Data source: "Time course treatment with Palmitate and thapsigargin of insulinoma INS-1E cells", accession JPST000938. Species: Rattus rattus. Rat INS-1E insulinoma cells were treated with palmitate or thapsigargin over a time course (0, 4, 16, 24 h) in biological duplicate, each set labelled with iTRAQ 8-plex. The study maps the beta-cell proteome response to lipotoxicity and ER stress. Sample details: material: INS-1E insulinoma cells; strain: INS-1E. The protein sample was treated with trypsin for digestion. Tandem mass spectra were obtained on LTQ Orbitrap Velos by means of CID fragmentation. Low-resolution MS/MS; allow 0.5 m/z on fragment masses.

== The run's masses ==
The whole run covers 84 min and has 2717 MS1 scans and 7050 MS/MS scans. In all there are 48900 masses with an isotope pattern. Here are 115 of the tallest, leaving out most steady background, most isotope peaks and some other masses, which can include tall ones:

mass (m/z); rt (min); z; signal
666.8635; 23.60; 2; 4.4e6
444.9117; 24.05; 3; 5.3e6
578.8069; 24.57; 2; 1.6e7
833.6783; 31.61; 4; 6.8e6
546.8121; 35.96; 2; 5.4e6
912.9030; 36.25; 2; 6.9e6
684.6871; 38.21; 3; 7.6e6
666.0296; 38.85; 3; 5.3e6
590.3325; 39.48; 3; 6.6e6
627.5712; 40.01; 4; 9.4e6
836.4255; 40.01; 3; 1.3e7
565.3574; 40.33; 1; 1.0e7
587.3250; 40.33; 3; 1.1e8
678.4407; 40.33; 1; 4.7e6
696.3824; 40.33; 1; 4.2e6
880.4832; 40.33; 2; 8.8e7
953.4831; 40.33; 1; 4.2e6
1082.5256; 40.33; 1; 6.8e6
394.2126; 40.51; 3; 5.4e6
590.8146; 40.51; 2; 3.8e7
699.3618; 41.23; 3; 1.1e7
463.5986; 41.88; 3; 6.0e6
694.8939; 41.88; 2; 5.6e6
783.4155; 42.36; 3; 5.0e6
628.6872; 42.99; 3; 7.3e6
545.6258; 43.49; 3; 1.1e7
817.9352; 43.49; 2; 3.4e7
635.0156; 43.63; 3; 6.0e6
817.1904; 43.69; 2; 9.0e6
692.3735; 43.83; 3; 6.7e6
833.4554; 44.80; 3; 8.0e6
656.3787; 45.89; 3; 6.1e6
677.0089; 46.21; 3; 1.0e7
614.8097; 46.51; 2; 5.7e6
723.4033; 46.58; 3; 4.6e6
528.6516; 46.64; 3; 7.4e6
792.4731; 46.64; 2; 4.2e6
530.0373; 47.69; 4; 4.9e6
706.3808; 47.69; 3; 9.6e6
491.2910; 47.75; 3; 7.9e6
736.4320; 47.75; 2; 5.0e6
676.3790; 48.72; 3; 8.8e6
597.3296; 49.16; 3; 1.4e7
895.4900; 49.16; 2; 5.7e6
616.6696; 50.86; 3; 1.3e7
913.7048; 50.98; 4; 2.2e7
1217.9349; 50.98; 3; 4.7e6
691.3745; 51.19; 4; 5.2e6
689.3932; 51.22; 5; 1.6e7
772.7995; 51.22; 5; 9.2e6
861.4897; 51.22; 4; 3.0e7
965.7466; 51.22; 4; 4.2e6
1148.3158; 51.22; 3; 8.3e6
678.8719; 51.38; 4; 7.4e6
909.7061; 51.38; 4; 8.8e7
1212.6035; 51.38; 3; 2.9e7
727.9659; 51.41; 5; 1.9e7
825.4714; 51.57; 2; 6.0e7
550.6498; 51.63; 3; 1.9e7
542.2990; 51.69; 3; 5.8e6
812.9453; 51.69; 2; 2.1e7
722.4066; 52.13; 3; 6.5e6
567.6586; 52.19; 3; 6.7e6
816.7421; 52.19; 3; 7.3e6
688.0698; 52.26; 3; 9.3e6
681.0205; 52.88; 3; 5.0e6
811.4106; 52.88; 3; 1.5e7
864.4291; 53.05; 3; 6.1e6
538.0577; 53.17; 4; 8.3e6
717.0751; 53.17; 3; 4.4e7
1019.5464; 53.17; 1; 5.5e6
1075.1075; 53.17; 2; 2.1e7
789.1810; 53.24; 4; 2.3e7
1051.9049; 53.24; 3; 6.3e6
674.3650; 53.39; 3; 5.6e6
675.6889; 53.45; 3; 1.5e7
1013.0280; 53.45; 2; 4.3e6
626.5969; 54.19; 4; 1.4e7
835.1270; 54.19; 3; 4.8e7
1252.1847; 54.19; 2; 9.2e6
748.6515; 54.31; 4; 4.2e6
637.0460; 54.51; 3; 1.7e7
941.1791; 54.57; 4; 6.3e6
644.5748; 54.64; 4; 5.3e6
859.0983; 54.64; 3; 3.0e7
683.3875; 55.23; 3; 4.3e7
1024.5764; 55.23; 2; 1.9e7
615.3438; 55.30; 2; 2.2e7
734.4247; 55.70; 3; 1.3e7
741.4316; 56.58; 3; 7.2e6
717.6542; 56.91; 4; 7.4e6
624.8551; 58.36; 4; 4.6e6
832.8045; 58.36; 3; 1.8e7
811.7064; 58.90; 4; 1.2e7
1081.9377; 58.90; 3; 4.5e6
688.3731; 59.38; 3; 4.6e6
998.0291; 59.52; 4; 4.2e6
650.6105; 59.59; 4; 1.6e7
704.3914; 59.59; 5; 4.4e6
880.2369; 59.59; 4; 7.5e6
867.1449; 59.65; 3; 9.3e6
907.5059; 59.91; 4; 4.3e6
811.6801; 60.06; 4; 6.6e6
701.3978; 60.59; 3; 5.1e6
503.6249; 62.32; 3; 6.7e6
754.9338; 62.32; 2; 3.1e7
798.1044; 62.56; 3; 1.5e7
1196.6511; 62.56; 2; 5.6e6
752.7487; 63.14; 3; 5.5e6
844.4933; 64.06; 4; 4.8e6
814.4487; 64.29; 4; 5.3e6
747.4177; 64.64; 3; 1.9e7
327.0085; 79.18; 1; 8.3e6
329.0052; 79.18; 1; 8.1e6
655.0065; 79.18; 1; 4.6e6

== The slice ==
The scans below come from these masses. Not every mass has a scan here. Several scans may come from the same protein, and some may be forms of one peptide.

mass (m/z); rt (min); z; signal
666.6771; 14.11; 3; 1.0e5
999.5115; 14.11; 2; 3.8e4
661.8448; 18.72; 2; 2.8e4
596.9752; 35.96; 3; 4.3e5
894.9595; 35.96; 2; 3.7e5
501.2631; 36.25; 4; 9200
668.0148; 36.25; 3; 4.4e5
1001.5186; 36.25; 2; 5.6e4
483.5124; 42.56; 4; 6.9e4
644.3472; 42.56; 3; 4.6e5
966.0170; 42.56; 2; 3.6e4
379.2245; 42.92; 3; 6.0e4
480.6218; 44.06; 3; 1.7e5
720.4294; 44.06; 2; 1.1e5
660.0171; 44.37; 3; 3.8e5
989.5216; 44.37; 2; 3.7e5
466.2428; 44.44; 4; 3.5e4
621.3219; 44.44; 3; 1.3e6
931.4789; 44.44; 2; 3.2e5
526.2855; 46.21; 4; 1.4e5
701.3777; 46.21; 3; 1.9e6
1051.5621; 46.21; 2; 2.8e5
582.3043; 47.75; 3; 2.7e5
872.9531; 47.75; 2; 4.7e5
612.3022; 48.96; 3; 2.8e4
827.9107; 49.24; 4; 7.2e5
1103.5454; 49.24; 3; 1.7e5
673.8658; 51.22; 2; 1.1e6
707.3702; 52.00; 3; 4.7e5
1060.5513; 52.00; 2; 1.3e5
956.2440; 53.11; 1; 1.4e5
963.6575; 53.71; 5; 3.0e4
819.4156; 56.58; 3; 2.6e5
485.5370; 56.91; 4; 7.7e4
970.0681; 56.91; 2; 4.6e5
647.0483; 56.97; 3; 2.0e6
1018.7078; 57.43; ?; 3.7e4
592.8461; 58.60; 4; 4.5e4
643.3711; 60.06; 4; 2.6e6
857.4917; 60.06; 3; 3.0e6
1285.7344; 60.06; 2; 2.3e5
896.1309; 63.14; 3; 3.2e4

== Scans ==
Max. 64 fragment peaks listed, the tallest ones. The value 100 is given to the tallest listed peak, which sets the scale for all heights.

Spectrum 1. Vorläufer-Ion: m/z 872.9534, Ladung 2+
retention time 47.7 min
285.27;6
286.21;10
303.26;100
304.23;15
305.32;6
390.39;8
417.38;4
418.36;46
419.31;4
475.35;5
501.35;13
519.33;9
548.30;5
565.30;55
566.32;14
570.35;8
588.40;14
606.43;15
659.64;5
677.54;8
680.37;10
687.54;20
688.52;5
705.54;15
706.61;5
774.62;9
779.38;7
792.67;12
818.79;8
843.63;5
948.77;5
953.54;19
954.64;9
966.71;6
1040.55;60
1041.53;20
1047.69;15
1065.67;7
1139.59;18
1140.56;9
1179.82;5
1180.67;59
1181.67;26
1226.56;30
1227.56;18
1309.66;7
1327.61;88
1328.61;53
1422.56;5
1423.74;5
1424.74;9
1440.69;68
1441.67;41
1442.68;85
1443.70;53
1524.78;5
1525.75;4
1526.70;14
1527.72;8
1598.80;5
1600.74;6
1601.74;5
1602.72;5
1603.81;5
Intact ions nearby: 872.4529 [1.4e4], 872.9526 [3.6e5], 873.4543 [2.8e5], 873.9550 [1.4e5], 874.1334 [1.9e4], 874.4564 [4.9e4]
Annotated peaks:
303.26,y2+
565.30,y4+
680.37,y5+
779.38,y6+
953.54,y8+
1040.55,y9+
1139.59,y10+
570.35,y10++
1226.56,y11+
1327.61,y12+
519.33,b2+
606.43,b3+
705.54,b4+
792.67,b5+
966.71,b7+
1065.67,b8+
1180.67,b9+
1442.68,b11+
285.27,y2-H2O+
286.21,y2-NH3+
548.30,y4-NH3+
501.35,b2-H2O+
588.40,b3-H2O+
687.54,b4-H2O+
774.62,b5-H2O+
1047.69,b8-H2O+
1424.74,b11-H2O+
390.39,a1+
677.54,a4+
418.36,b1+ or y3+
566.32,y4+ iso1
688.52,b4-H2O+ iso1
706.61,b4+ iso1
954.64,y8+ iso1
1041.53,y9+ iso1
1140.56,y10+ iso1
1181.67,b9+ iso1
1227.56,y11+ iso1
1328.61,y12+ iso1
1443.70,b11+ iso1
Peptide call: [iTRAQ8plex]-LTSVSSSVDFDQR 99%

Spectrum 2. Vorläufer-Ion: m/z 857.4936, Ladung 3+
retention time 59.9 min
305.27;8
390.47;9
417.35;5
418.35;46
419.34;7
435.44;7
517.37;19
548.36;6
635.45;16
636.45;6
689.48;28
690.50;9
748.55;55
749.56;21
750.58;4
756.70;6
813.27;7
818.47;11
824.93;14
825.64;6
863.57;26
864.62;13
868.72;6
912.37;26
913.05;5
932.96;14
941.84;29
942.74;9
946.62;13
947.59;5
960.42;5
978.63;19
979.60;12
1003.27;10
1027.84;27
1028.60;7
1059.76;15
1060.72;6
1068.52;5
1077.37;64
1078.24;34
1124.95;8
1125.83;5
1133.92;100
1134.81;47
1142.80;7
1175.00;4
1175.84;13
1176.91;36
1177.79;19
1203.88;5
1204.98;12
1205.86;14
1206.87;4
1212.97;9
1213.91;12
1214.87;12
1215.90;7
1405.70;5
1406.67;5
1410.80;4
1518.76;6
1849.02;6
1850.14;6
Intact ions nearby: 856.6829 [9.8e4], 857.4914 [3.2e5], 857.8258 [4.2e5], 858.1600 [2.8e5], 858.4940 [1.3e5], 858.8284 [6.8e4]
Annotated peaks:
435.44,y3+
548.36,y4+
635.45,y5+
748.55,y6+
863.57,y7+
978.63,y8+
1410.80,y9+
756.70,y10++
813.27,y11++
941.84,y13++
1027.84,y15++
1077.37,y16++
418.35,b1+
517.37,b2+
689.48,b4+
818.47,b5+
946.62,b6+
912.37,b11++
417.35,y3-H2O+
1003.27,b13-H2O++
390.47,a1+
1059.76,b7+ or b14-H2O++
419.34,b1+ iso1
636.45,y5+ iso1
690.50,b4+ iso1
749.56,y6+ iso1
864.62,y7+ iso1
947.59,b6+ iso1
979.60,y8+ iso1
Peptide call: [iTRAQ8plex]-IVGDEQLTK[iTRAQ8plex]DDISIFLR 99%

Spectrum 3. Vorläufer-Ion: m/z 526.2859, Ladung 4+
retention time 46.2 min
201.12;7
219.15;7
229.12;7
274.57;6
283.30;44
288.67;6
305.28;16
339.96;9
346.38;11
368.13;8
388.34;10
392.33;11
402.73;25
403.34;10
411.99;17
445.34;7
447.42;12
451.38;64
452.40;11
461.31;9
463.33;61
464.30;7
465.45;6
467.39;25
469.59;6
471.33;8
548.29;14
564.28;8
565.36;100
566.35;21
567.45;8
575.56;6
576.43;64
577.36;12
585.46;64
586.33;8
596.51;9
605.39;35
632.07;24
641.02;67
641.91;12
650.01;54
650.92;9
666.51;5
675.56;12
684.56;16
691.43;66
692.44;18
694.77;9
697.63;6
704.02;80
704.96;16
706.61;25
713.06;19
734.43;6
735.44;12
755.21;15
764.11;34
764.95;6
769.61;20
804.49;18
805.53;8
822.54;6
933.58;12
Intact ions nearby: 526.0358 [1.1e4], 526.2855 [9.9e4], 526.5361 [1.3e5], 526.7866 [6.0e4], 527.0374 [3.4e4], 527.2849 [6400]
Annotated peaks:
451.38,y1+
565.36,y2+
283.30,y2++
339.96,y3++
735.44,y4+
822.54,y5+
411.99,y5++
447.42,y6++
585.46,y8++
650.01,y9++
706.61,y10++
764.11,y11++
392.33,b1+
463.33,b2+
576.43,b3+
691.43,b4+
804.49,b5+
933.58,b6+
605.39,b8++
641.02,b9++
684.56,b10++
713.06,b11++
769.61,b12++
445.34,b2-H2O+
596.51,b8-H2O++
632.07,b9-H2O++
675.56,b10-H2O++
704.02,b11-H2O++
452.40,y1+ iso1
464.30,b2+ iso1
566.35,y2+ iso1
577.36,b3+ iso1
692.44,b4+ iso1
Peptide call: [iTRAQ8plex]-SAIDLEEM[Oxidation]ASGLNK[iTRAQ8plex] 99%

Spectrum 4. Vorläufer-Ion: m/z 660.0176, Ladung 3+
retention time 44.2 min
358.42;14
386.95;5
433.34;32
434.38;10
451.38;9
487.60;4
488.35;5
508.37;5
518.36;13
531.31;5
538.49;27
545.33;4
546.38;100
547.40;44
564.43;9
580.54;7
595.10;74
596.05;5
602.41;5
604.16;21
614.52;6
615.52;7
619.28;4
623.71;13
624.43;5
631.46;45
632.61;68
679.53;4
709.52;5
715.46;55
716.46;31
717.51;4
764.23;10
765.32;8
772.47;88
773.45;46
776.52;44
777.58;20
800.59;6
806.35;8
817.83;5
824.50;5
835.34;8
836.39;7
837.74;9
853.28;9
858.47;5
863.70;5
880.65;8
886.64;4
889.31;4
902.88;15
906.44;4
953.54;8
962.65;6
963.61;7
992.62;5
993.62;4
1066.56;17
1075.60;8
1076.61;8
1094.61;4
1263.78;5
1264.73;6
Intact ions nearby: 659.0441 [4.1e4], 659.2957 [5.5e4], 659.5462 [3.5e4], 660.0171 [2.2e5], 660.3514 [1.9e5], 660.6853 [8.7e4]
Annotated peaks:
531.31,y5+
715.46,y7+
358.42,y7++
772.47,y8+
386.95,y8++
776.52,b4+
863.70,b5+
992.62,b6+
604.16,b8++
1263.78,b9+
632.61,b9++
853.28,b14++
902.88,b15++
764.23,y15-H2O++
545.33,b2-NH3+
1075.60,b7-H2O+
595.10,b8-H2O++
623.71,b9-H2O++
716.46,y7+ iso1
773.45,y8+ iso1
777.58,b4+ iso1
Peptide call: [iTRAQ8plex]-EQTISETLGPSGEAVR 90%

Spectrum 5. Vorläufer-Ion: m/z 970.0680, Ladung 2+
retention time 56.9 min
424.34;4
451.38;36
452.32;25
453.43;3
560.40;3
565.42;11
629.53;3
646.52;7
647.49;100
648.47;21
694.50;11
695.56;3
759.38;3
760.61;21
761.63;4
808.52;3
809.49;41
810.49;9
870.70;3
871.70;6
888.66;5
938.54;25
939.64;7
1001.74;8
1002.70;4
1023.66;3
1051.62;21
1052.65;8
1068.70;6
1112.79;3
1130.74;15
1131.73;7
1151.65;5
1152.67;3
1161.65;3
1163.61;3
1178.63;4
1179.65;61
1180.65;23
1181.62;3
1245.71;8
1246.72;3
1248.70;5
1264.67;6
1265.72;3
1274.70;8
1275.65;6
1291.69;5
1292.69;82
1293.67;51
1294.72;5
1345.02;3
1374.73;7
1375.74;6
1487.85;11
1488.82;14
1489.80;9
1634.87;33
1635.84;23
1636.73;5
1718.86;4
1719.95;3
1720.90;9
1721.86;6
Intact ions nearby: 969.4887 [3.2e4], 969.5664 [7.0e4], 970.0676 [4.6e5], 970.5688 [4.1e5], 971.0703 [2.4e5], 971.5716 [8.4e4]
Annotated peaks:
451.38,y1+
647.49,y3+
760.61,y4+
888.66,y5+
1001.74,y6+
1130.74,y7+
1245.71,y8+
1374.73,y9+
1487.85,y10+
452.32,b1+
565.42,b2+
694.50,b3+
809.49,b4+
938.54,b5+
1051.62,b6+
1179.65,b7+
1292.69,b8+
1488.82,b10+
629.53,y3-H2O+
870.70,y5-H2O+
871.70,y5-NH3+
1112.79,y7-H2O+
1161.65,b7-H2O+
1274.70,b8-H2O+
424.34,a1+
1023.66,a6+
1151.65,a7+
1264.67,a8+
453.43,b1+ iso1
648.47,y3+ iso1
695.56,b3+ iso1
761.63,y4+ iso1
810.49,b4+ iso1
939.64,b5+ iso1
1002.70,y6+ iso1
1052.65,b6+ iso1
1131.73,y7+ iso1
1180.65,b7+ iso1
1246.72,y8+ iso1
1293.67,b8+ iso1
1375.74,y9+ iso1
1489.80,b10+ iso1
Peptide call: [iTRAQ8plex]-FIEDELQIPVK[iTRAQ8plex] 99%

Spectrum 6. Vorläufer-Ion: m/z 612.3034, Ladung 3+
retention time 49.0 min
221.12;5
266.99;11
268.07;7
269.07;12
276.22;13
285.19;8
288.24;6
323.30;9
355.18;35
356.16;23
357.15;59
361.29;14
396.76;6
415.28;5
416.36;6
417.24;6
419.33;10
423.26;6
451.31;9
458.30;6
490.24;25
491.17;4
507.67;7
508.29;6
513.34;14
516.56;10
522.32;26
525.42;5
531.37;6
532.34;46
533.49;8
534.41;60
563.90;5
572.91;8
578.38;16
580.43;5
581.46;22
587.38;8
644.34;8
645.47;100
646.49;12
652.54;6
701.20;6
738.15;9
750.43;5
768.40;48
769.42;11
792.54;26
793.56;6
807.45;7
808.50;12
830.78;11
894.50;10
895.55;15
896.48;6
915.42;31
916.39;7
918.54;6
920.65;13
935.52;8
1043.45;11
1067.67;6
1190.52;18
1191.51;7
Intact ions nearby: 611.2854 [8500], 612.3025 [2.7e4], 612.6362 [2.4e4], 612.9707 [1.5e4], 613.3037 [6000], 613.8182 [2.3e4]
Annotated peaks:
361.29,y3+
490.24,y4+
768.40,y6+
915.42,y7+
458.30,y7++
1043.45,y8+
522.32,y8++
1190.52,y9+
652.54,y10++
419.33,b1+
532.34,b2+
645.47,b3+
323.30,b3++
792.54,b4+
920.65,b5+
1067.67,b6+
534.41,b6++
738.15,b9++
830.78,b11++
750.43,y6-H2O+
513.34,y8-H2O++
525.42,b6-H2O++
491.17,y4+ iso1
533.49,b2+ iso1
646.49,b3+ iso1
769.42,y6+ iso1
793.56,b4+ iso1
916.39,y7+ iso1
1191.51,y9+ iso1
Peptide call: [iTRAQ8plex]-NLIFQM[Oxidation]YDEGER 99%

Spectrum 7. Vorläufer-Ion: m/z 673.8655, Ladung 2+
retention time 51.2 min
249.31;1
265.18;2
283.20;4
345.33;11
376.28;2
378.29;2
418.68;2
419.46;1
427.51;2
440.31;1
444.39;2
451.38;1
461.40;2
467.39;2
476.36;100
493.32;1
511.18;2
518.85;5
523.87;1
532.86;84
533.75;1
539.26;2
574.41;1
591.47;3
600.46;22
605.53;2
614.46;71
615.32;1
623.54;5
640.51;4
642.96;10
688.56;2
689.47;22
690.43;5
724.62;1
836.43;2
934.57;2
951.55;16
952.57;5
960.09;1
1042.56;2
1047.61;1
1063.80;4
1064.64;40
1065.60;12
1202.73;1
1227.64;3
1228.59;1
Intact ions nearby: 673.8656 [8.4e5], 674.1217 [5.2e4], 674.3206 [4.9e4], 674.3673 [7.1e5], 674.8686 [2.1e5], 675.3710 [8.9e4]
Annotated peaks:
283.20,y2+
511.18,y4+
461.40,b1+
574.41,b2+
689.47,b3+
836.43,b4+
951.55,b5+
476.36,b5++
1064.64,b6+
532.86,b6++
1227.64,b7+
614.46,b7++
265.18,y2-H2O+
378.29,y3-H2O+
934.57,b5-NH3+
1047.61,b6-NH3+
690.43,b3+ iso1
952.57,b5+ iso1
1065.60,b6+ iso1
1228.59,b7+ iso1
Peptide call: [iTRAQ8plex]-RIDFDLYT 99%

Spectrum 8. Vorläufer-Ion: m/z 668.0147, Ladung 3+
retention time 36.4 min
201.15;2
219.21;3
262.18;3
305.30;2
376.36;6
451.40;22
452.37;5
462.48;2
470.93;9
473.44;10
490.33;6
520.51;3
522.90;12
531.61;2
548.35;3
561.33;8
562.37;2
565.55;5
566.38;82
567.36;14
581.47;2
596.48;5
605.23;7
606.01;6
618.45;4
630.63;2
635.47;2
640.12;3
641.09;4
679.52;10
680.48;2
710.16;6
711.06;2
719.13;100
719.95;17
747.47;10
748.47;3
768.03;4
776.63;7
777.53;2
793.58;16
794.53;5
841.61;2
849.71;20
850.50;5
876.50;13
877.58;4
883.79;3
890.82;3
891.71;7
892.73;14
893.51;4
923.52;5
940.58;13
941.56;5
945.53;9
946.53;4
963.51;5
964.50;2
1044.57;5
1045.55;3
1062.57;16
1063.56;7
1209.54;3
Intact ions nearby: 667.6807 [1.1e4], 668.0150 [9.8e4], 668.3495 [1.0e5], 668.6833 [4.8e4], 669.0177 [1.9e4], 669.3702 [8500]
Annotated peaks:
451.40,y1+
566.38,y2+
679.52,y3+
793.58,y4+
940.58,y5+
470.93,y5++
520.51,y6++
376.36,b1+
490.33,b2+
561.33,b3+
618.45,b4+
747.47,b5+
876.50,b6+
963.51,b7+
1062.57,b8+
1209.54,b9+
719.13,b11++
548.35,y2-H2O+
923.52,y5-NH3+
945.53,b7-H2O+
473.44,b7-H2O++
1044.57,b8-H2O+
522.90,b8-H2O++
452.37,y1+ iso1
562.37,b3+ iso1
567.36,y2+ iso1
680.48,y3+ iso1
748.47,b5+ iso1
794.53,y4+ iso1
877.58,b6+ iso1
941.56,y5+ iso1
964.50,b7+ iso1
1063.56,b8+ iso1
Peptide call: [iTRAQ8plex]-ANAGEESVM[Oxidation]NLDK[iTRAQ8plex] 99%

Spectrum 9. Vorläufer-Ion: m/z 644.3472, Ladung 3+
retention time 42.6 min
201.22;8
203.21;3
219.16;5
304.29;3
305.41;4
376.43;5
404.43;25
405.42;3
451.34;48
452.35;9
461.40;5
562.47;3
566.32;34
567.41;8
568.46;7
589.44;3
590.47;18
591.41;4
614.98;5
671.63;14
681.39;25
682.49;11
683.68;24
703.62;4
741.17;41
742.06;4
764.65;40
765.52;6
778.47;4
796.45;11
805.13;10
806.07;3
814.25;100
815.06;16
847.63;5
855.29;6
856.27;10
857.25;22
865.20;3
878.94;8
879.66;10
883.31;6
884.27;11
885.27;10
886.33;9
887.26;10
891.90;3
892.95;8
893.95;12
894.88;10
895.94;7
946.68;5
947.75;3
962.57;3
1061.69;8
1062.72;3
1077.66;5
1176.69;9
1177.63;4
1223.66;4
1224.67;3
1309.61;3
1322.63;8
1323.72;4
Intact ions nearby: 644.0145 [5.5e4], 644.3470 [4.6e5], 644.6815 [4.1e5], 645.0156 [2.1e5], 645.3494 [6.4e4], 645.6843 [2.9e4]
Annotated peaks:
304.29,y2+
451.34,y3+
566.32,y4+
681.39,y5+
796.45,y6+
614.98,y7++
671.63,y8++
764.65,y10++
404.43,b1+
461.40,b2+
590.47,b3+
703.62,b4+
683.68,b7++
741.17,b8++
814.25,b9++
878.94,b10++
376.43,a1+
562.47,a3+
405.42,b1+ iso1
452.35,y3+ iso1
567.41,y4+ iso1
591.41,b3+ iso1
682.49,y5+ iso1
Peptide call: [iTRAQ8plex]-VGELK[iTRAQ8plex]DDDFER 99%

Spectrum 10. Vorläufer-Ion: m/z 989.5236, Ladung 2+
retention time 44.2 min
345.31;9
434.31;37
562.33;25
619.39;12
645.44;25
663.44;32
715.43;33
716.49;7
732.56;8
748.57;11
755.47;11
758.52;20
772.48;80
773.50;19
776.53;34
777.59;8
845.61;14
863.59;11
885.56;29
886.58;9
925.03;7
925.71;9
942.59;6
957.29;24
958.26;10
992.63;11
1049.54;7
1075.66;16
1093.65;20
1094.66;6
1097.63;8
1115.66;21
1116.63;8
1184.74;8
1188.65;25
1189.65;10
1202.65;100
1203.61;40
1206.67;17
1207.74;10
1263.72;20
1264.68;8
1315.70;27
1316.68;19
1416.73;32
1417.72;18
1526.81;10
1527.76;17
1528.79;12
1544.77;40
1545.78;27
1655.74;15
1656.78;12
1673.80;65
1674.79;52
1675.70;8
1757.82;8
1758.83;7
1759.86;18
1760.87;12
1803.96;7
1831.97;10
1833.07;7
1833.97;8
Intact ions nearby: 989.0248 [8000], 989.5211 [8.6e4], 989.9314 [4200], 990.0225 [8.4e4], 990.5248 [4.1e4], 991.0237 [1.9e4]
The same neutral mass as scan 4, at another charge and at about the same time. Recurring here: that scan's b4+, b5+, b6+, b9+, y7+ and y8+.
Annotated peaks:
345.31,y3+
715.43,y7+
772.48,y8+
885.56,y9+
1115.66,y11+
1202.65,y12+
1315.70,y13+
1416.73,y14+
1544.77,y15+
434.31,b1+
562.33,b2+
663.44,b3+
776.53,b4+
863.59,b5+
992.63,b6+
1093.65,b7+
1206.67,b8+
1263.72,b9+
1803.96,b15+
755.47,y8-NH3+
1097.63,y11-H2O+
1184.74,y12-H2O+
1526.81,y15-H2O+
1527.76,y15-NH3+
645.44,b3-H2O+
758.52,b4-H2O+
845.61,b5-H2O+
1075.66,b7-H2O+
1188.65,b8-H2O+
748.57,a4+
716.49,y7+ iso1
773.50,y8+ iso1
777.59,b4+ iso1
886.58,y9+ iso1
1094.66,b7+ iso1
1116.63,y11+ iso1
1203.61,y12+ iso1
1207.74,b8+ iso1
1264.68,b9+ iso1
1316.68,y13+ iso1
1417.72,y14+ iso1
1528.79,y15-NH3+ iso1
1545.78,y15+ iso1
Peptide call: [iTRAQ8plex]-EQTISETLGPSGEAVR 99%

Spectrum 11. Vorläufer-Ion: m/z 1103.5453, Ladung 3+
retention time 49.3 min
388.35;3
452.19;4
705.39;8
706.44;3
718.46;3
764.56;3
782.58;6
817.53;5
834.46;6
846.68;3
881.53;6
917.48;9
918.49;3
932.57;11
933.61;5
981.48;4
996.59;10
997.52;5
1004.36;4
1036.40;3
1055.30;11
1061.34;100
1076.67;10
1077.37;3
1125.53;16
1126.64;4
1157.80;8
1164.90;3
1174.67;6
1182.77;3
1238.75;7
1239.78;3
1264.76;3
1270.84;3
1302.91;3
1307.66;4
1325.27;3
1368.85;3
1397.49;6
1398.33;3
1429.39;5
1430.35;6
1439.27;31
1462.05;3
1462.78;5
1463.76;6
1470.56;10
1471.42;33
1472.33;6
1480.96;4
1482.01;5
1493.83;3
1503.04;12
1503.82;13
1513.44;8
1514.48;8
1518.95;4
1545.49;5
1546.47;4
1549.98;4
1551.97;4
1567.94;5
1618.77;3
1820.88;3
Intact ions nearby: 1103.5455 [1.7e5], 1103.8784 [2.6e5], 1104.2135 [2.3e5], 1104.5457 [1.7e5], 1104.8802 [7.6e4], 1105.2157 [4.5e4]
Annotated peaks:
705.39,y5+
834.46,y6+
981.48,y7+
1429.39,y22++
452.19,b1+
782.58,b5+
881.53,b6+
996.59,b7+
1125.53,b8+
1238.75,b9+
1164.90,b16++
1302.91,b18++
1503.04,b21++
1567.94,b22++
1307.66,b10-H2O+
706.44,y5+ iso1
997.52,b7+ iso1
1126.64,b8+ iso1
1239.78,b9+ iso1
Peptide call: [iTRAQ8plex]-M[Oxidation]GSSVVDEISVEEVNK[iTRAQ8plex]M[Oxidation]EC[Carbamidomethyl]QLER 99%

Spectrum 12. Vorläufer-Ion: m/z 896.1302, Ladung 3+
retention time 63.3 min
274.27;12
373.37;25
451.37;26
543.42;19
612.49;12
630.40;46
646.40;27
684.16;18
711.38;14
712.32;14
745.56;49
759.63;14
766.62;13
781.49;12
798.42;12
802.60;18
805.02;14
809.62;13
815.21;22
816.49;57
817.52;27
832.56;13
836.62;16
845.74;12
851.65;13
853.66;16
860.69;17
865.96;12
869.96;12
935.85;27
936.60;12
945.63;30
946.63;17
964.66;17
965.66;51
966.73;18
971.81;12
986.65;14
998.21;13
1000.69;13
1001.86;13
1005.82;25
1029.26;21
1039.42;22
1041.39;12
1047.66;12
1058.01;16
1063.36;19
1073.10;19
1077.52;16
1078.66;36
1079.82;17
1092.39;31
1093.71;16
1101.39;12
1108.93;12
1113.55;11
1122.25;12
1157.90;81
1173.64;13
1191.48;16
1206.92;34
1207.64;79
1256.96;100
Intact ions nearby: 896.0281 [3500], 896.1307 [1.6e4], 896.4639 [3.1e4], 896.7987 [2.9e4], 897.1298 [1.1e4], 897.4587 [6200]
Annotated peaks:
274.27,y2+
373.37,y3+
543.42,y5+
630.40,y6+
759.63,y7+
816.49,y8+
945.63,y9+
1173.64,y11+
805.02,y14++
971.81,y17++
646.40,b4+
745.56,b5+
802.60,b6+
965.66,b7+
1078.66,b8+
815.21,b12++
964.66,b15++
1029.26,b16++
1101.39,b18++
1157.90,b19++
1256.96,b21++
612.49,y6-H2O+
1092.39,b18-H2O++
1206.92,b9+ or b20++
817.52,y8+ iso1
946.63,y9+ iso1
966.73,b7+ iso1
1079.82,b8+ iso1
Peptide call: [iTRAQ8plex]-GNAVVGYLQC[Carbamidomethyl]FDLEGESGLVVR 99%

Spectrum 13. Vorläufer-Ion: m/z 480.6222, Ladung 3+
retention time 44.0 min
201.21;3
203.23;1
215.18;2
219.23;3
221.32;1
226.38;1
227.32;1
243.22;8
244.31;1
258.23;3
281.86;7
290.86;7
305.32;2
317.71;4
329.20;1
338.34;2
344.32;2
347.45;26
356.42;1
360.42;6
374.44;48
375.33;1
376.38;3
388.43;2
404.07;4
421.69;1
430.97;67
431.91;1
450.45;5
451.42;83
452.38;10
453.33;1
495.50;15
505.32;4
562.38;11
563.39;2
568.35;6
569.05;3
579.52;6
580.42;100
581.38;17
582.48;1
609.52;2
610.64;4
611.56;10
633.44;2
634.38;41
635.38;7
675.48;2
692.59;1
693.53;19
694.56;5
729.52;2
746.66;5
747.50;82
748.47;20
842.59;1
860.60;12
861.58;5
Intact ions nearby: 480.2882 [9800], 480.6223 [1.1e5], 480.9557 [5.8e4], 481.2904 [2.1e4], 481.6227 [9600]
Annotated peaks:
451.42,y1+
580.42,y2+
290.86,y2++
693.53,y3+
347.45,y3++
404.07,y4++
376.38,b1+
505.32,b2+
634.38,b3+
747.50,b4+
374.44,b4++
860.60,b5+
430.97,b5++
495.50,b6++
562.38,y2-H2O+
729.52,b4-H2O+
452.38,y1+ iso1
563.39,y2-H2O+ iso1
581.38,y2+ iso1
635.38,b3+ iso1
694.56,y3+ iso1
748.47,b4+ iso1
861.58,b5+ iso1
Peptide call: [iTRAQ8plex]-AEEILEK[iTRAQ8plex] 98%

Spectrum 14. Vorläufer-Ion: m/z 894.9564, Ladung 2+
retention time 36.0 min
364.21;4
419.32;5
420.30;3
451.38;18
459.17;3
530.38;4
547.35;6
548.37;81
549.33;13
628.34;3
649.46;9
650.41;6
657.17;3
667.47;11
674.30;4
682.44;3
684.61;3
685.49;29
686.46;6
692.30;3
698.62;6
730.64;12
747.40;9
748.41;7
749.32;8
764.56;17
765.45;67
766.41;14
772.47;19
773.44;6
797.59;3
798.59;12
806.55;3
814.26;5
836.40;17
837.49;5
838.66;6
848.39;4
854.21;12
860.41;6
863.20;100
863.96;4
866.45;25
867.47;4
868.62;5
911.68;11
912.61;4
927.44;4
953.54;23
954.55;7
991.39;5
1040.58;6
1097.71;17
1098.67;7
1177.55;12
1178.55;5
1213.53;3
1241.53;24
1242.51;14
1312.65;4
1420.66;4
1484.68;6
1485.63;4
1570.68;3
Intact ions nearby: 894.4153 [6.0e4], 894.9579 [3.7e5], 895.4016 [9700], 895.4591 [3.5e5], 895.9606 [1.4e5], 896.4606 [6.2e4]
Annotated peaks:
451.38,y1+
548.37,y2+
685.49,y3+
798.59,y4+
911.68,y5+
1097.71,y7+
657.17,y9++
730.64,y10++
838.66,y12++
692.30,b6+
749.32,b7+
991.39,b9+
1241.53,b11+
530.38,y2-H2O+
667.47,y3-H2O+
459.17,b4-H2O+
674.30,b6-H2O+
860.41,b8-H2O+
549.33,y2+ iso1
686.46,y3+ iso1
912.61,y5+ iso1
1098.67,y7+ iso1
1242.51,b11+ iso1
Peptide call: [Acetyl]-ATDM[Oxidation]SQGELIHPK[iTRAQ8plex] 99%

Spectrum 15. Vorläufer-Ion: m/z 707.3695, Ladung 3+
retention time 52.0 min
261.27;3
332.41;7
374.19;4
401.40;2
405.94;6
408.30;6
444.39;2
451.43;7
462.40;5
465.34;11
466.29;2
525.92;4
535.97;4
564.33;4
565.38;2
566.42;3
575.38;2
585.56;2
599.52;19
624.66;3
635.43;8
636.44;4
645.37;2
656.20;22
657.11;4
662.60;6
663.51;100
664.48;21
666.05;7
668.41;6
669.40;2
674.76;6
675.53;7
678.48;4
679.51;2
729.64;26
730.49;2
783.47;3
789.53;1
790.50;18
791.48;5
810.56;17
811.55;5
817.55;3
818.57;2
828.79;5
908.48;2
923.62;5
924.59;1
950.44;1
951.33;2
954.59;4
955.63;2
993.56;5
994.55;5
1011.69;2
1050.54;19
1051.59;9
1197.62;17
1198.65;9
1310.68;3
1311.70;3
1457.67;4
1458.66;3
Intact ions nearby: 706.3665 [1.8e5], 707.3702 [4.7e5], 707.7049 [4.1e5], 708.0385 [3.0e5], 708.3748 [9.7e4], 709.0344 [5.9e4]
Annotated peaks:
451.43,y1+
566.42,y2+
663.51,y3+
332.41,y3++
810.56,y4+
405.94,y4++
923.62,y5+
462.40,y5++
535.97,y6++
666.05,y8++
828.79,y11++
465.34,b1+
675.53,b3+
790.50,b4+
1050.54,b6+
525.92,b6++
1197.62,b7+
599.52,b7++
1310.68,b8+
656.20,b8++
1457.67,b9+
729.64,b9++
466.29,b1+ iso1
664.48,y3+ iso1
791.48,b4+ iso1
811.55,y4+ iso1
924.59,y5+ iso1
1051.59,b6+ iso1
1198.65,b7+ iso1
1311.70,b8+ iso1
1458.66,b9+ iso1
Peptide call: [iTRAQ8plex]-C[Carbamidomethyl]PLDPYFIM[Oxidation]PDK[iTRAQ8plex] 99%

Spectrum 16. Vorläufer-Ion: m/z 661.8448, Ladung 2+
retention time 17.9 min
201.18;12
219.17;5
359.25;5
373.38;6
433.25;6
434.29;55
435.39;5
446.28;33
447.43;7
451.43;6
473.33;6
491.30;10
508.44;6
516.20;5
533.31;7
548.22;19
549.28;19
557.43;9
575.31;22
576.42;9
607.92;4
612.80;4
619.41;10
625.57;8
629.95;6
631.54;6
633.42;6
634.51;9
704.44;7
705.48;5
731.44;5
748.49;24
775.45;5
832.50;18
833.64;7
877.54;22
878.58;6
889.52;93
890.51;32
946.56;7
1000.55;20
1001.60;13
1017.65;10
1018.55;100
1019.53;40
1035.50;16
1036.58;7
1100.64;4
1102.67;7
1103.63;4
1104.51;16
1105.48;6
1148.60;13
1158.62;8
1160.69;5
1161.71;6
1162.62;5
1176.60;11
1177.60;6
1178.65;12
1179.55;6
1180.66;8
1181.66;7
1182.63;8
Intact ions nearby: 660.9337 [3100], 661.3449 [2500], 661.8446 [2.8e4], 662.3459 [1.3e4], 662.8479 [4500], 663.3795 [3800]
Annotated peaks:
359.25,y3+
446.28,y4+
575.31,y5+
704.44,y6+
775.45,y7+
832.50,y8+
889.52,y9+
434.29,b1+
491.30,b2+
548.22,b3+
619.41,b4+
748.49,b5+
877.54,b6+
1035.50,b8+
1148.60,b9+
557.43,y5-H2O+
473.33,b2-H2O+
946.56,b7-H2O+
1017.65,b8-H2O+
435.39,b1+ iso1
447.43,y4+ iso1
576.42,y5+ iso1
833.64,y8+ iso1
878.58,b6+ iso1
890.51,y9+ iso1
1036.58,b8+ iso1
Peptide call: [iTRAQ8plex]-EGGAEESAIR 99%

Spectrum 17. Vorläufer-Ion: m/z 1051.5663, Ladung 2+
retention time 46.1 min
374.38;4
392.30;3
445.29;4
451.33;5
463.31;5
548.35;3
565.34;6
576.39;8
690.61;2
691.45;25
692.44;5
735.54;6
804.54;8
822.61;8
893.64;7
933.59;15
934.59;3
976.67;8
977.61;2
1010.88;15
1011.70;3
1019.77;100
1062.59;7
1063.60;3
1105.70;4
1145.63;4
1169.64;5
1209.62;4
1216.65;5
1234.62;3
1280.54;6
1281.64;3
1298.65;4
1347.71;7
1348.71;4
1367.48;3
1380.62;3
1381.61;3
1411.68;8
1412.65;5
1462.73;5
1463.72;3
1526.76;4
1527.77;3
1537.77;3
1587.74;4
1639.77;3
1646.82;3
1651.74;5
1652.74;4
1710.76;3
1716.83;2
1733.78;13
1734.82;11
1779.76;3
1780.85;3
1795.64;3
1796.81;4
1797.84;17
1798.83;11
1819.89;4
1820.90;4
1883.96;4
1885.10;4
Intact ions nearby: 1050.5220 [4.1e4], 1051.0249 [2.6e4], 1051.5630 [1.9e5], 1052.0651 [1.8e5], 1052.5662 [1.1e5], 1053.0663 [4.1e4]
Same neutral mass as scan 3, at another charge and at about the same time. Shared peaks include that scan's b3+, b4+, b5+, b6+, y1+, y2+, y4+ and y5+.
Annotated peaks:
451.33,y1+
565.34,y2+
735.54,y4+
822.61,y5+
893.64,y6+
1169.64,y8+
1298.65,y9+
1411.68,y10+
1526.76,y11+
392.30,b1+
463.31,b2+
576.39,b3+
691.45,b4+
804.54,b5+
933.59,b6+
1062.59,b7+
1209.62,b8+
1537.77,b12+
1651.74,b13+
445.29,b2-H2O+
692.44,b4+ iso1
934.59,b6+ iso1
1063.60,b7+ iso1
1412.65,y10+ iso1
1527.77,y11+ iso1
1652.74,b13+ iso1
Peptide call: [iTRAQ8plex]-SAIDLEEM[Oxidation]ASGLNK[iTRAQ8plex] 99%

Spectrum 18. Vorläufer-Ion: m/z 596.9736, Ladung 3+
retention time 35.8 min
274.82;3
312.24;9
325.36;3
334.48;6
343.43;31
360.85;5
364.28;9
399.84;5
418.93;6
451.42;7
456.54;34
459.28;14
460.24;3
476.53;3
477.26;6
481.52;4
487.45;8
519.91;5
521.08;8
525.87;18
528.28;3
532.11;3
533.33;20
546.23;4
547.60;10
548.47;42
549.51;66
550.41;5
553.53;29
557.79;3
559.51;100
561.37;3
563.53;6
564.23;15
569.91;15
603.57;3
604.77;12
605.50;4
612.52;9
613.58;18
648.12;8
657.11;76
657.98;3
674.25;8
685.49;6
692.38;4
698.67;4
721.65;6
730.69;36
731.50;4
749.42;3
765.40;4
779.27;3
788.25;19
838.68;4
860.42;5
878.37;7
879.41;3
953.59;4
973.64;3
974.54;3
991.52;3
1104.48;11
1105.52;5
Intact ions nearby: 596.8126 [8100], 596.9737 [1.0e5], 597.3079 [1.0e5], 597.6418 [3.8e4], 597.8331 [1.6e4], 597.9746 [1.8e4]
The same neutral mass as scan 14, at another charge and at about the same time. Shared peaks include that scan's b7+, b9+, y1+, y2+, y3+, y9++, y10++ and y12++.
Annotated peaks:
451.42,y1+
548.47,y2+
685.49,y3+
343.43,y3++
456.54,y5++
521.08,y6++
549.51,y7++
613.58,y8++
657.11,y9++
730.69,y10++
788.25,y11++
525.87,y11+++
838.68,y12++
559.51,y12+++
477.26,b4+
564.23,b5+
692.38,b6+
749.42,b7+
878.37,b8+
991.52,b9+
1104.48,b10+
312.24,b3-H2O+
459.28,b4-H2O+
546.23,b5-H2O+
612.52,b11-H2O++
604.77,y8-H2O++ or y8-NH3++
460.24,b4-H2O+ iso1
879.41,b8+ iso1
1105.52,b10+ iso1
Peptide call: [Acetyl]-ATDM[Oxidation]SQGELIHPK[iTRAQ8plex] 99%

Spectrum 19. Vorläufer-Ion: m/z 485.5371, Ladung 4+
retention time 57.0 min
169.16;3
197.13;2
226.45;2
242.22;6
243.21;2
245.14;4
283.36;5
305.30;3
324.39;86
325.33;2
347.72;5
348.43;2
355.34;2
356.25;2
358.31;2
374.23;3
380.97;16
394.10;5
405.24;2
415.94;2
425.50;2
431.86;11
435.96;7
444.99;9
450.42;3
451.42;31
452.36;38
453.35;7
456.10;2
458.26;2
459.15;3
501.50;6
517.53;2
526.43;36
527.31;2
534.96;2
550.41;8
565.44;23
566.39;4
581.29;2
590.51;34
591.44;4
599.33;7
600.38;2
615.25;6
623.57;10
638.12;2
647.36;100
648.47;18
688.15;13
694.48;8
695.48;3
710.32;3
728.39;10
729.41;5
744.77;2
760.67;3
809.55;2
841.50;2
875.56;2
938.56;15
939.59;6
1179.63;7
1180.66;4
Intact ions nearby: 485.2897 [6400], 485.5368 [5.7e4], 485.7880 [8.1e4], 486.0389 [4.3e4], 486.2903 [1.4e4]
Same neutral mass as scan 5, at another charge and at about the same time. Shared peaks include scan 5's b1+, b2+, b3+, b4+, b5+, b7+, y1+ and y4+.
Annotated peaks:
451.42,y1+
550.41,y2+
324.39,y3++
760.67,y4+
380.97,y4++
444.99,y5++
501.50,y6++
623.57,y8++
688.15,y9++
452.36,b1+
565.44,b2+
694.48,b3+
809.55,b4+
938.56,b5+
526.43,b6++
1179.63,b7+
590.51,b7++
453.35,b1+ iso1
566.39,b2+ iso1
939.59,b5+ iso1
1180.66,b7+ iso1
Peptide call: [iTRAQ8plex]-FIEDELQIPVK[iTRAQ8plex] 99%

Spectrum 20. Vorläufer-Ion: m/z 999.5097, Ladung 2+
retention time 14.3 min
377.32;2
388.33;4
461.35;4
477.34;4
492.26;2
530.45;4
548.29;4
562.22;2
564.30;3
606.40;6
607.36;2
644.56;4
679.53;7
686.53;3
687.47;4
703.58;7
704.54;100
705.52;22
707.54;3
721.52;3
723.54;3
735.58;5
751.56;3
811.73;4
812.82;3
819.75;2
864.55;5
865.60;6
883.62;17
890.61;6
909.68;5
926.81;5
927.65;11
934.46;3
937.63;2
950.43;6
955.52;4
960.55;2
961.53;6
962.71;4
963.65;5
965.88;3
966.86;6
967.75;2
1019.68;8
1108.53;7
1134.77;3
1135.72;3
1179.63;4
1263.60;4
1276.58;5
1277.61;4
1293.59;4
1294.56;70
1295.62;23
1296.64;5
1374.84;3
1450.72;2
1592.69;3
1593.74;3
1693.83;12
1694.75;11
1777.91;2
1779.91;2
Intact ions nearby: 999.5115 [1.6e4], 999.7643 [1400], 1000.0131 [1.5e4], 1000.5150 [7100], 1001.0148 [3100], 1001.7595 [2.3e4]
Annotated peaks:
704.54,y3+
890.61,y5+
1019.68,y6+
1134.77,y7+
477.34,b2+
606.40,b3+
735.58,b4+
864.55,b5+
1108.53,b7+
1179.63,b8+
1294.56,b9+
686.53,y3-H2O+
687.47,y3-NH3+
1374.84,y9-H2O+
961.53,b6-H2O+
1276.58,b9-H2O+
707.54,a4+
705.52,y3+ iso1
962.71,b6-H2O+ iso1
1277.61,b9-H2O+ iso1
1295.62,b9+ iso1
Peptide call: [iTRAQ8plex]-TAEEEDEADPK[iTRAQ8plex]R 99%

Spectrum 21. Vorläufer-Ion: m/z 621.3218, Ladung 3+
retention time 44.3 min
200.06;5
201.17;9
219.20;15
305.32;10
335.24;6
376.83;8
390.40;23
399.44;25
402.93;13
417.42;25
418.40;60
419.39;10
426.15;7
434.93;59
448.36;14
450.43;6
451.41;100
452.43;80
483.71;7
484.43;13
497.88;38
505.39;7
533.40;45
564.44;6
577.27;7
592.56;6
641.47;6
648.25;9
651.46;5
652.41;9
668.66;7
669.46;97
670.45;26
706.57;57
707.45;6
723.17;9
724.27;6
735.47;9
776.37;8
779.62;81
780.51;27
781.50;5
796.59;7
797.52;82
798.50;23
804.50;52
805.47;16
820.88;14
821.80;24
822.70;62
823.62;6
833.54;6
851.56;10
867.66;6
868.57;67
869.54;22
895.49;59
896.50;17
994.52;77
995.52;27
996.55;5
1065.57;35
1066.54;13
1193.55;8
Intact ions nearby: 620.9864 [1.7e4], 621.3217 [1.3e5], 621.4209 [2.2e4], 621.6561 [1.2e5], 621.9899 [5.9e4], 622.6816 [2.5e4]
Annotated peaks:
451.41,y1+
669.46,y2+
335.24,y2++
797.52,y3+
399.44,y3++
868.57,y4+
434.93,y4++
484.43,y5++
564.44,y6++
723.17,y9++
418.40,b1+
505.39,b2+
735.47,b4+
895.49,b5+
448.36,b5++
994.52,b6+
497.88,b6++
1065.57,b7+
533.40,b7++
1193.55,b8+
706.57,b9++
651.46,y2-H2O+
652.41,y2-NH3+
851.56,y4-NH3+
390.40,a1+
592.56,a3+
419.39,b1+ iso1
670.45,y2+ iso1
798.50,y3+ iso1
869.54,y4+ iso1
896.50,b5+ iso1
995.52,b6+ iso1
1066.54,b7+ iso1
Peptide call: [iTRAQ8plex]-ISDDC[Carbamidomethyl]VAQW[Dioxidation]K[iTRAQ8plex] 90%

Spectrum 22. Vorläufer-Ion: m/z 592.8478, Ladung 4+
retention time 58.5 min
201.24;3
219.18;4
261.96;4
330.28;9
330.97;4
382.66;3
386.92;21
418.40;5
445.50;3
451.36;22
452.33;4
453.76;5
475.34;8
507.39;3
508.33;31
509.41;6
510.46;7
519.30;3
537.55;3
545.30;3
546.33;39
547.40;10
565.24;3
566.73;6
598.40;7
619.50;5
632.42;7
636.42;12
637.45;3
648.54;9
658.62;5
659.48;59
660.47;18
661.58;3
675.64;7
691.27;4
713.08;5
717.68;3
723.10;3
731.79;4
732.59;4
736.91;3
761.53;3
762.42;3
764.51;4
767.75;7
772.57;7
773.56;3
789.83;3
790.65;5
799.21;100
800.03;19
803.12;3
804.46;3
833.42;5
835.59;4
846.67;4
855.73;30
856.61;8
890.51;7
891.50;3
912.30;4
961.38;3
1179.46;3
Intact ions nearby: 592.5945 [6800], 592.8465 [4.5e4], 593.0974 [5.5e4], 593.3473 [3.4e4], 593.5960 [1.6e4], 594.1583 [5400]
Annotated peaks:
451.36,y1+
508.33,y2+
636.42,y3+
764.51,y4+
835.59,y5+
453.76,y6++
648.54,y9++
713.08,y10++
799.21,y12++
855.73,y13++
475.34,b2+
546.33,b3+
659.48,b4+
330.28,b4++
772.57,b5+
386.92,b5++
803.12,b13++
452.33,y1+ iso1
509.41,y2+ iso1
547.40,b3+ iso1
637.45,y3+ iso1
660.47,b4+ iso1
773.56,b5+ iso1
Peptide call: [iTRAQ8plex]-GLALLN[Deamidated]GEYLLAAQQGK[iTRAQ8plex] 95%

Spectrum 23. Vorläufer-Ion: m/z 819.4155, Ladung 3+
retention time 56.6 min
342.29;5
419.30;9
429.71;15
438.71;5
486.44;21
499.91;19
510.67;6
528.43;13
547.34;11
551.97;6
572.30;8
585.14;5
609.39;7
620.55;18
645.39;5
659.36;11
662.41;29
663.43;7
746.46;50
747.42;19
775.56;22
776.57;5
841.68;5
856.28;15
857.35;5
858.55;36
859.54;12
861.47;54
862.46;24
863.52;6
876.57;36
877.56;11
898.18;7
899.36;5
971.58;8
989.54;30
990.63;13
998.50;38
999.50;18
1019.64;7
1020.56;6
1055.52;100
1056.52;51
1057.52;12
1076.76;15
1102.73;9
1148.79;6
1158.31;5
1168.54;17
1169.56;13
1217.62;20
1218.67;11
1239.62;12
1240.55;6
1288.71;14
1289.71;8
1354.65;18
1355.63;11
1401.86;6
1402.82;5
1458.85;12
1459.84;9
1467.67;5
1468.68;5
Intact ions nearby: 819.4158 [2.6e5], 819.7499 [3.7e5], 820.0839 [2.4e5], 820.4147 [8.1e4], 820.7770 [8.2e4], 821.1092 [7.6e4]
Annotated peaks:
572.30,y4+
659.36,y5+
746.46,y6+
861.47,y7+
998.50,y8+
499.91,y8++
1055.52,y9+
528.43,y9++
1168.54,y10+
585.14,y10++
1239.62,y11+
620.55,y11++
1354.65,y12+
1467.67,y13+
841.68,y15++
898.18,y16++
1019.64,y19++
419.30,b1+
547.34,b3+
662.41,b4+
775.56,b5+
876.57,b6+
989.54,b7+
1102.73,b8+
551.97,b8++
1217.62,b9+
609.39,b9++
1288.71,b10+
1401.86,b11+
1458.85,b12+
856.28,b14++
858.55,b6-H2O+
971.58,b7-H2O+
663.43,b4+ iso1
747.42,y6+ iso1
776.57,b5+ iso1
862.46,y7+ iso1
877.56,b6+ iso1
990.63,b7+ iso1
999.50,y8+ iso1
1056.52,y9+ iso1
1169.56,y10+ iso1
1218.67,b9+ iso1
1240.55,y11+ iso1
1289.71,b10+ iso1
1355.63,y12+ iso1
1402.82,b11+ iso1
1459.84,b12+ iso1
1468.68,y13+ iso1
Peptide call: [iTRAQ8plex]-NGADLTLLDALGHDSSYYAR 99%

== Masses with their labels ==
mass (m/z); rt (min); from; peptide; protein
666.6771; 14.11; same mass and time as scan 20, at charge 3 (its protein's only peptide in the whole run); [iTRAQ8plex]-TAEEEDEADPK[iTRAQ8plex]R; Ptms (rests on one peptide)
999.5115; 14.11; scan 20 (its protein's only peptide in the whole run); [iTRAQ8plex]-TAEEEDEADPK[iTRAQ8plex]R; Ptms (rests on one peptide)
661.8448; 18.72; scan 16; [iTRAQ8plex]-EGGAEESAIR; Sec24c
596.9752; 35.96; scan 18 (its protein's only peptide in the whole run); [Acetyl]-ATDM[Oxidation]SQGELIHPK[iTRAQ8plex]; Hp1bp3 (rests on one peptide)
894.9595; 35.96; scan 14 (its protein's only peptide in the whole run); [Acetyl]-ATDM[Oxidation]SQGELIHPK[iTRAQ8plex]; Hp1bp3 (rests on one peptide)
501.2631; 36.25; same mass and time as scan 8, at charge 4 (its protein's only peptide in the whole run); [iTRAQ8plex]-ANAGEESVM[Oxidation]NLDK[iTRAQ8plex]; Sdha (rests on one peptide)
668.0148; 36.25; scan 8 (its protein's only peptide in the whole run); [iTRAQ8plex]-ANAGEESVM[Oxidation]NLDK[iTRAQ8plex]; Sdha (rests on one peptide)
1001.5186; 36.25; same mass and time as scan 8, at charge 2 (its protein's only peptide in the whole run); [iTRAQ8plex]-ANAGEESVM[Oxidation]NLDK[iTRAQ8plex]; Sdha (rests on one peptide)
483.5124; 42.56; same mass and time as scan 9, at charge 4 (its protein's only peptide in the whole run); [iTRAQ8plex]-VGELK[iTRAQ8plex]DDDFER; Map2k2 (rests on one peptide)
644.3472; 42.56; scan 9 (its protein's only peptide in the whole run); [iTRAQ8plex]-VGELK[iTRAQ8plex]DDDFER; Map2k2 (rests on one peptide)
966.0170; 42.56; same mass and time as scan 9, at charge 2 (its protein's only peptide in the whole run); [iTRAQ8plex]-VGELK[iTRAQ8plex]DDDFER; Map2k2 (rests on one peptide)
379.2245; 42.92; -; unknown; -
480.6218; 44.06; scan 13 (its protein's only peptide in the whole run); [iTRAQ8plex]-AEEILEK[iTRAQ8plex]; Rpl11 (rests on one peptide)
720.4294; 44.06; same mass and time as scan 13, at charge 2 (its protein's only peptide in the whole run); [iTRAQ8plex]-AEEILEK[iTRAQ8plex]; Rpl11 (rests on one peptide)
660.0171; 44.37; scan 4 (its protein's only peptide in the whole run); [iTRAQ8plex]-EQTISETLGPSGEAVR; Fam83h (rests on one peptide)
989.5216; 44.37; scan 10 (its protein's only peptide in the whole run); [iTRAQ8plex]-EQTISETLGPSGEAVR; Fam83h (rests on one peptide)
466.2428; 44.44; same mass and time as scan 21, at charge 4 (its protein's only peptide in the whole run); [iTRAQ8plex]-ISDDC[Carbamidomethyl]VAQW[Dioxidation]K[iTRAQ8plex]; Yars1 (rests on one peptide)
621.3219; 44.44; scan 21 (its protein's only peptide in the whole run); [iTRAQ8plex]-ISDDC[Carbamidomethyl]VAQW[Dioxidation]K[iTRAQ8plex]; Yars1 (rests on one peptide)
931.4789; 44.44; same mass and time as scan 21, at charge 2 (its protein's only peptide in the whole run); [iTRAQ8plex]-ISDDC[Carbamidomethyl]VAQW[Dioxidation]K[iTRAQ8plex]; Yars1 (rests on one peptide)
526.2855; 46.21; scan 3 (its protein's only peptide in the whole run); [iTRAQ8plex]-SAIDLEEM[Oxidation]ASGLNK[iTRAQ8plex]; Srp54 (rests on one peptide)
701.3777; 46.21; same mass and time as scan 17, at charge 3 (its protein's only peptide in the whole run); [iTRAQ8plex]-SAIDLEEM[Oxidation]ASGLNK[iTRAQ8plex]; Srp54 (rests on one peptide)
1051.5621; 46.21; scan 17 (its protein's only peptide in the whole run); [iTRAQ8plex]-SAIDLEEM[Oxidation]ASGLNK[iTRAQ8plex]; Srp54 (rests on one peptide)
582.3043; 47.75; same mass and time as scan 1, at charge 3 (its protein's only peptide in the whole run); [iTRAQ8plex]-LTSVSSSVDFDQR; Tmem63b (rests on one peptide)
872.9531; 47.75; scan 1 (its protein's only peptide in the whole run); [iTRAQ8plex]-LTSVSSSVDFDQR; Tmem63b (rests on one peptide)
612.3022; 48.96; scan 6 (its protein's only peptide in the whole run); [iTRAQ8plex]-NLIFQM[Oxidation]YDEGER; Smchd1 (rests on one peptide)
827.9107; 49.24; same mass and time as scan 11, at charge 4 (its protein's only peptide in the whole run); [iTRAQ8plex]-M[Oxidation]GSSVVDEISVEEVNK[iTRAQ8plex]M[Oxidation]EC[Carbamidomethyl]QLER; Smc4 (rests on one peptide)
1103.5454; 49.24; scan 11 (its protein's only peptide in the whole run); [iTRAQ8plex]-M[Oxidation]GSSVVDEISVEEVNK[iTRAQ8plex]M[Oxidation]EC[Carbamidomethyl]QLER; Smc4 (rests on one peptide)
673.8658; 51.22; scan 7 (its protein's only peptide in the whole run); [iTRAQ8plex]-RIDFDLYT; Cd2bp2 (rests on one peptide)
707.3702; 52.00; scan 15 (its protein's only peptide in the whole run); [iTRAQ8plex]-C[Carbamidomethyl]PLDPYFIM[Oxidation]PDK[iTRAQ8plex]; Mcm5 (rests on one peptide)
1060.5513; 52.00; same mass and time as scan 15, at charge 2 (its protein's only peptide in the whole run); [iTRAQ8plex]-C[Carbamidomethyl]PLDPYFIM[Oxidation]PDK[iTRAQ8plex]; Mcm5 (rests on one peptide)
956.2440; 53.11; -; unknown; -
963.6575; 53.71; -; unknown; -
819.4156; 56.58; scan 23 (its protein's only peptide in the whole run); [iTRAQ8plex]-NGADLTLLDALGHDSSYYAR; Uaca (rests on one peptide)
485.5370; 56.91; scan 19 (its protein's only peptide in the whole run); [iTRAQ8plex]-FIEDELQIPVK[iTRAQ8plex]; Adss2 (rests on one peptide)
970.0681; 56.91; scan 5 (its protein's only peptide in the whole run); [iTRAQ8plex]-FIEDELQIPVK[iTRAQ8plex]; Adss2 (rests on one peptide)
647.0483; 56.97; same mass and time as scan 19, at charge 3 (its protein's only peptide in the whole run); [iTRAQ8plex]-FIEDELQIPVK[iTRAQ8plex]; Adss2 (rests on one peptide)
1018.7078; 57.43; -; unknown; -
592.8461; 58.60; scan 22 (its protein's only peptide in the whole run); [iTRAQ8plex]-GLALLN[Deamidated]GEYLLAAQQGK[iTRAQ8plex]; Wdr18 (rests on one peptide)
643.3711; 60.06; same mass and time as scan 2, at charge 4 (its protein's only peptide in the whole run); [iTRAQ8plex]-IVGDEQLTK[iTRAQ8plex]DDISIFLR; Atxn10 (rests on one peptide)
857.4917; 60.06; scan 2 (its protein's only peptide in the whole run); [iTRAQ8plex]-IVGDEQLTK[iTRAQ8plex]DDISIFLR; Atxn10 (rests on one peptide)
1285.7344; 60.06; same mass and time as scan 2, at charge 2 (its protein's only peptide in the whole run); [iTRAQ8plex]-IVGDEQLTK[iTRAQ8plex]DDISIFLR; Atxn10 (rests on one peptide)
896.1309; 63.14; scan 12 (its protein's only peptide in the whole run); [iTRAQ8plex]-GNAVVGYLQC[Carbamidomethyl]FDLEGESGLVVR; C2cd5 (rests on one peptide)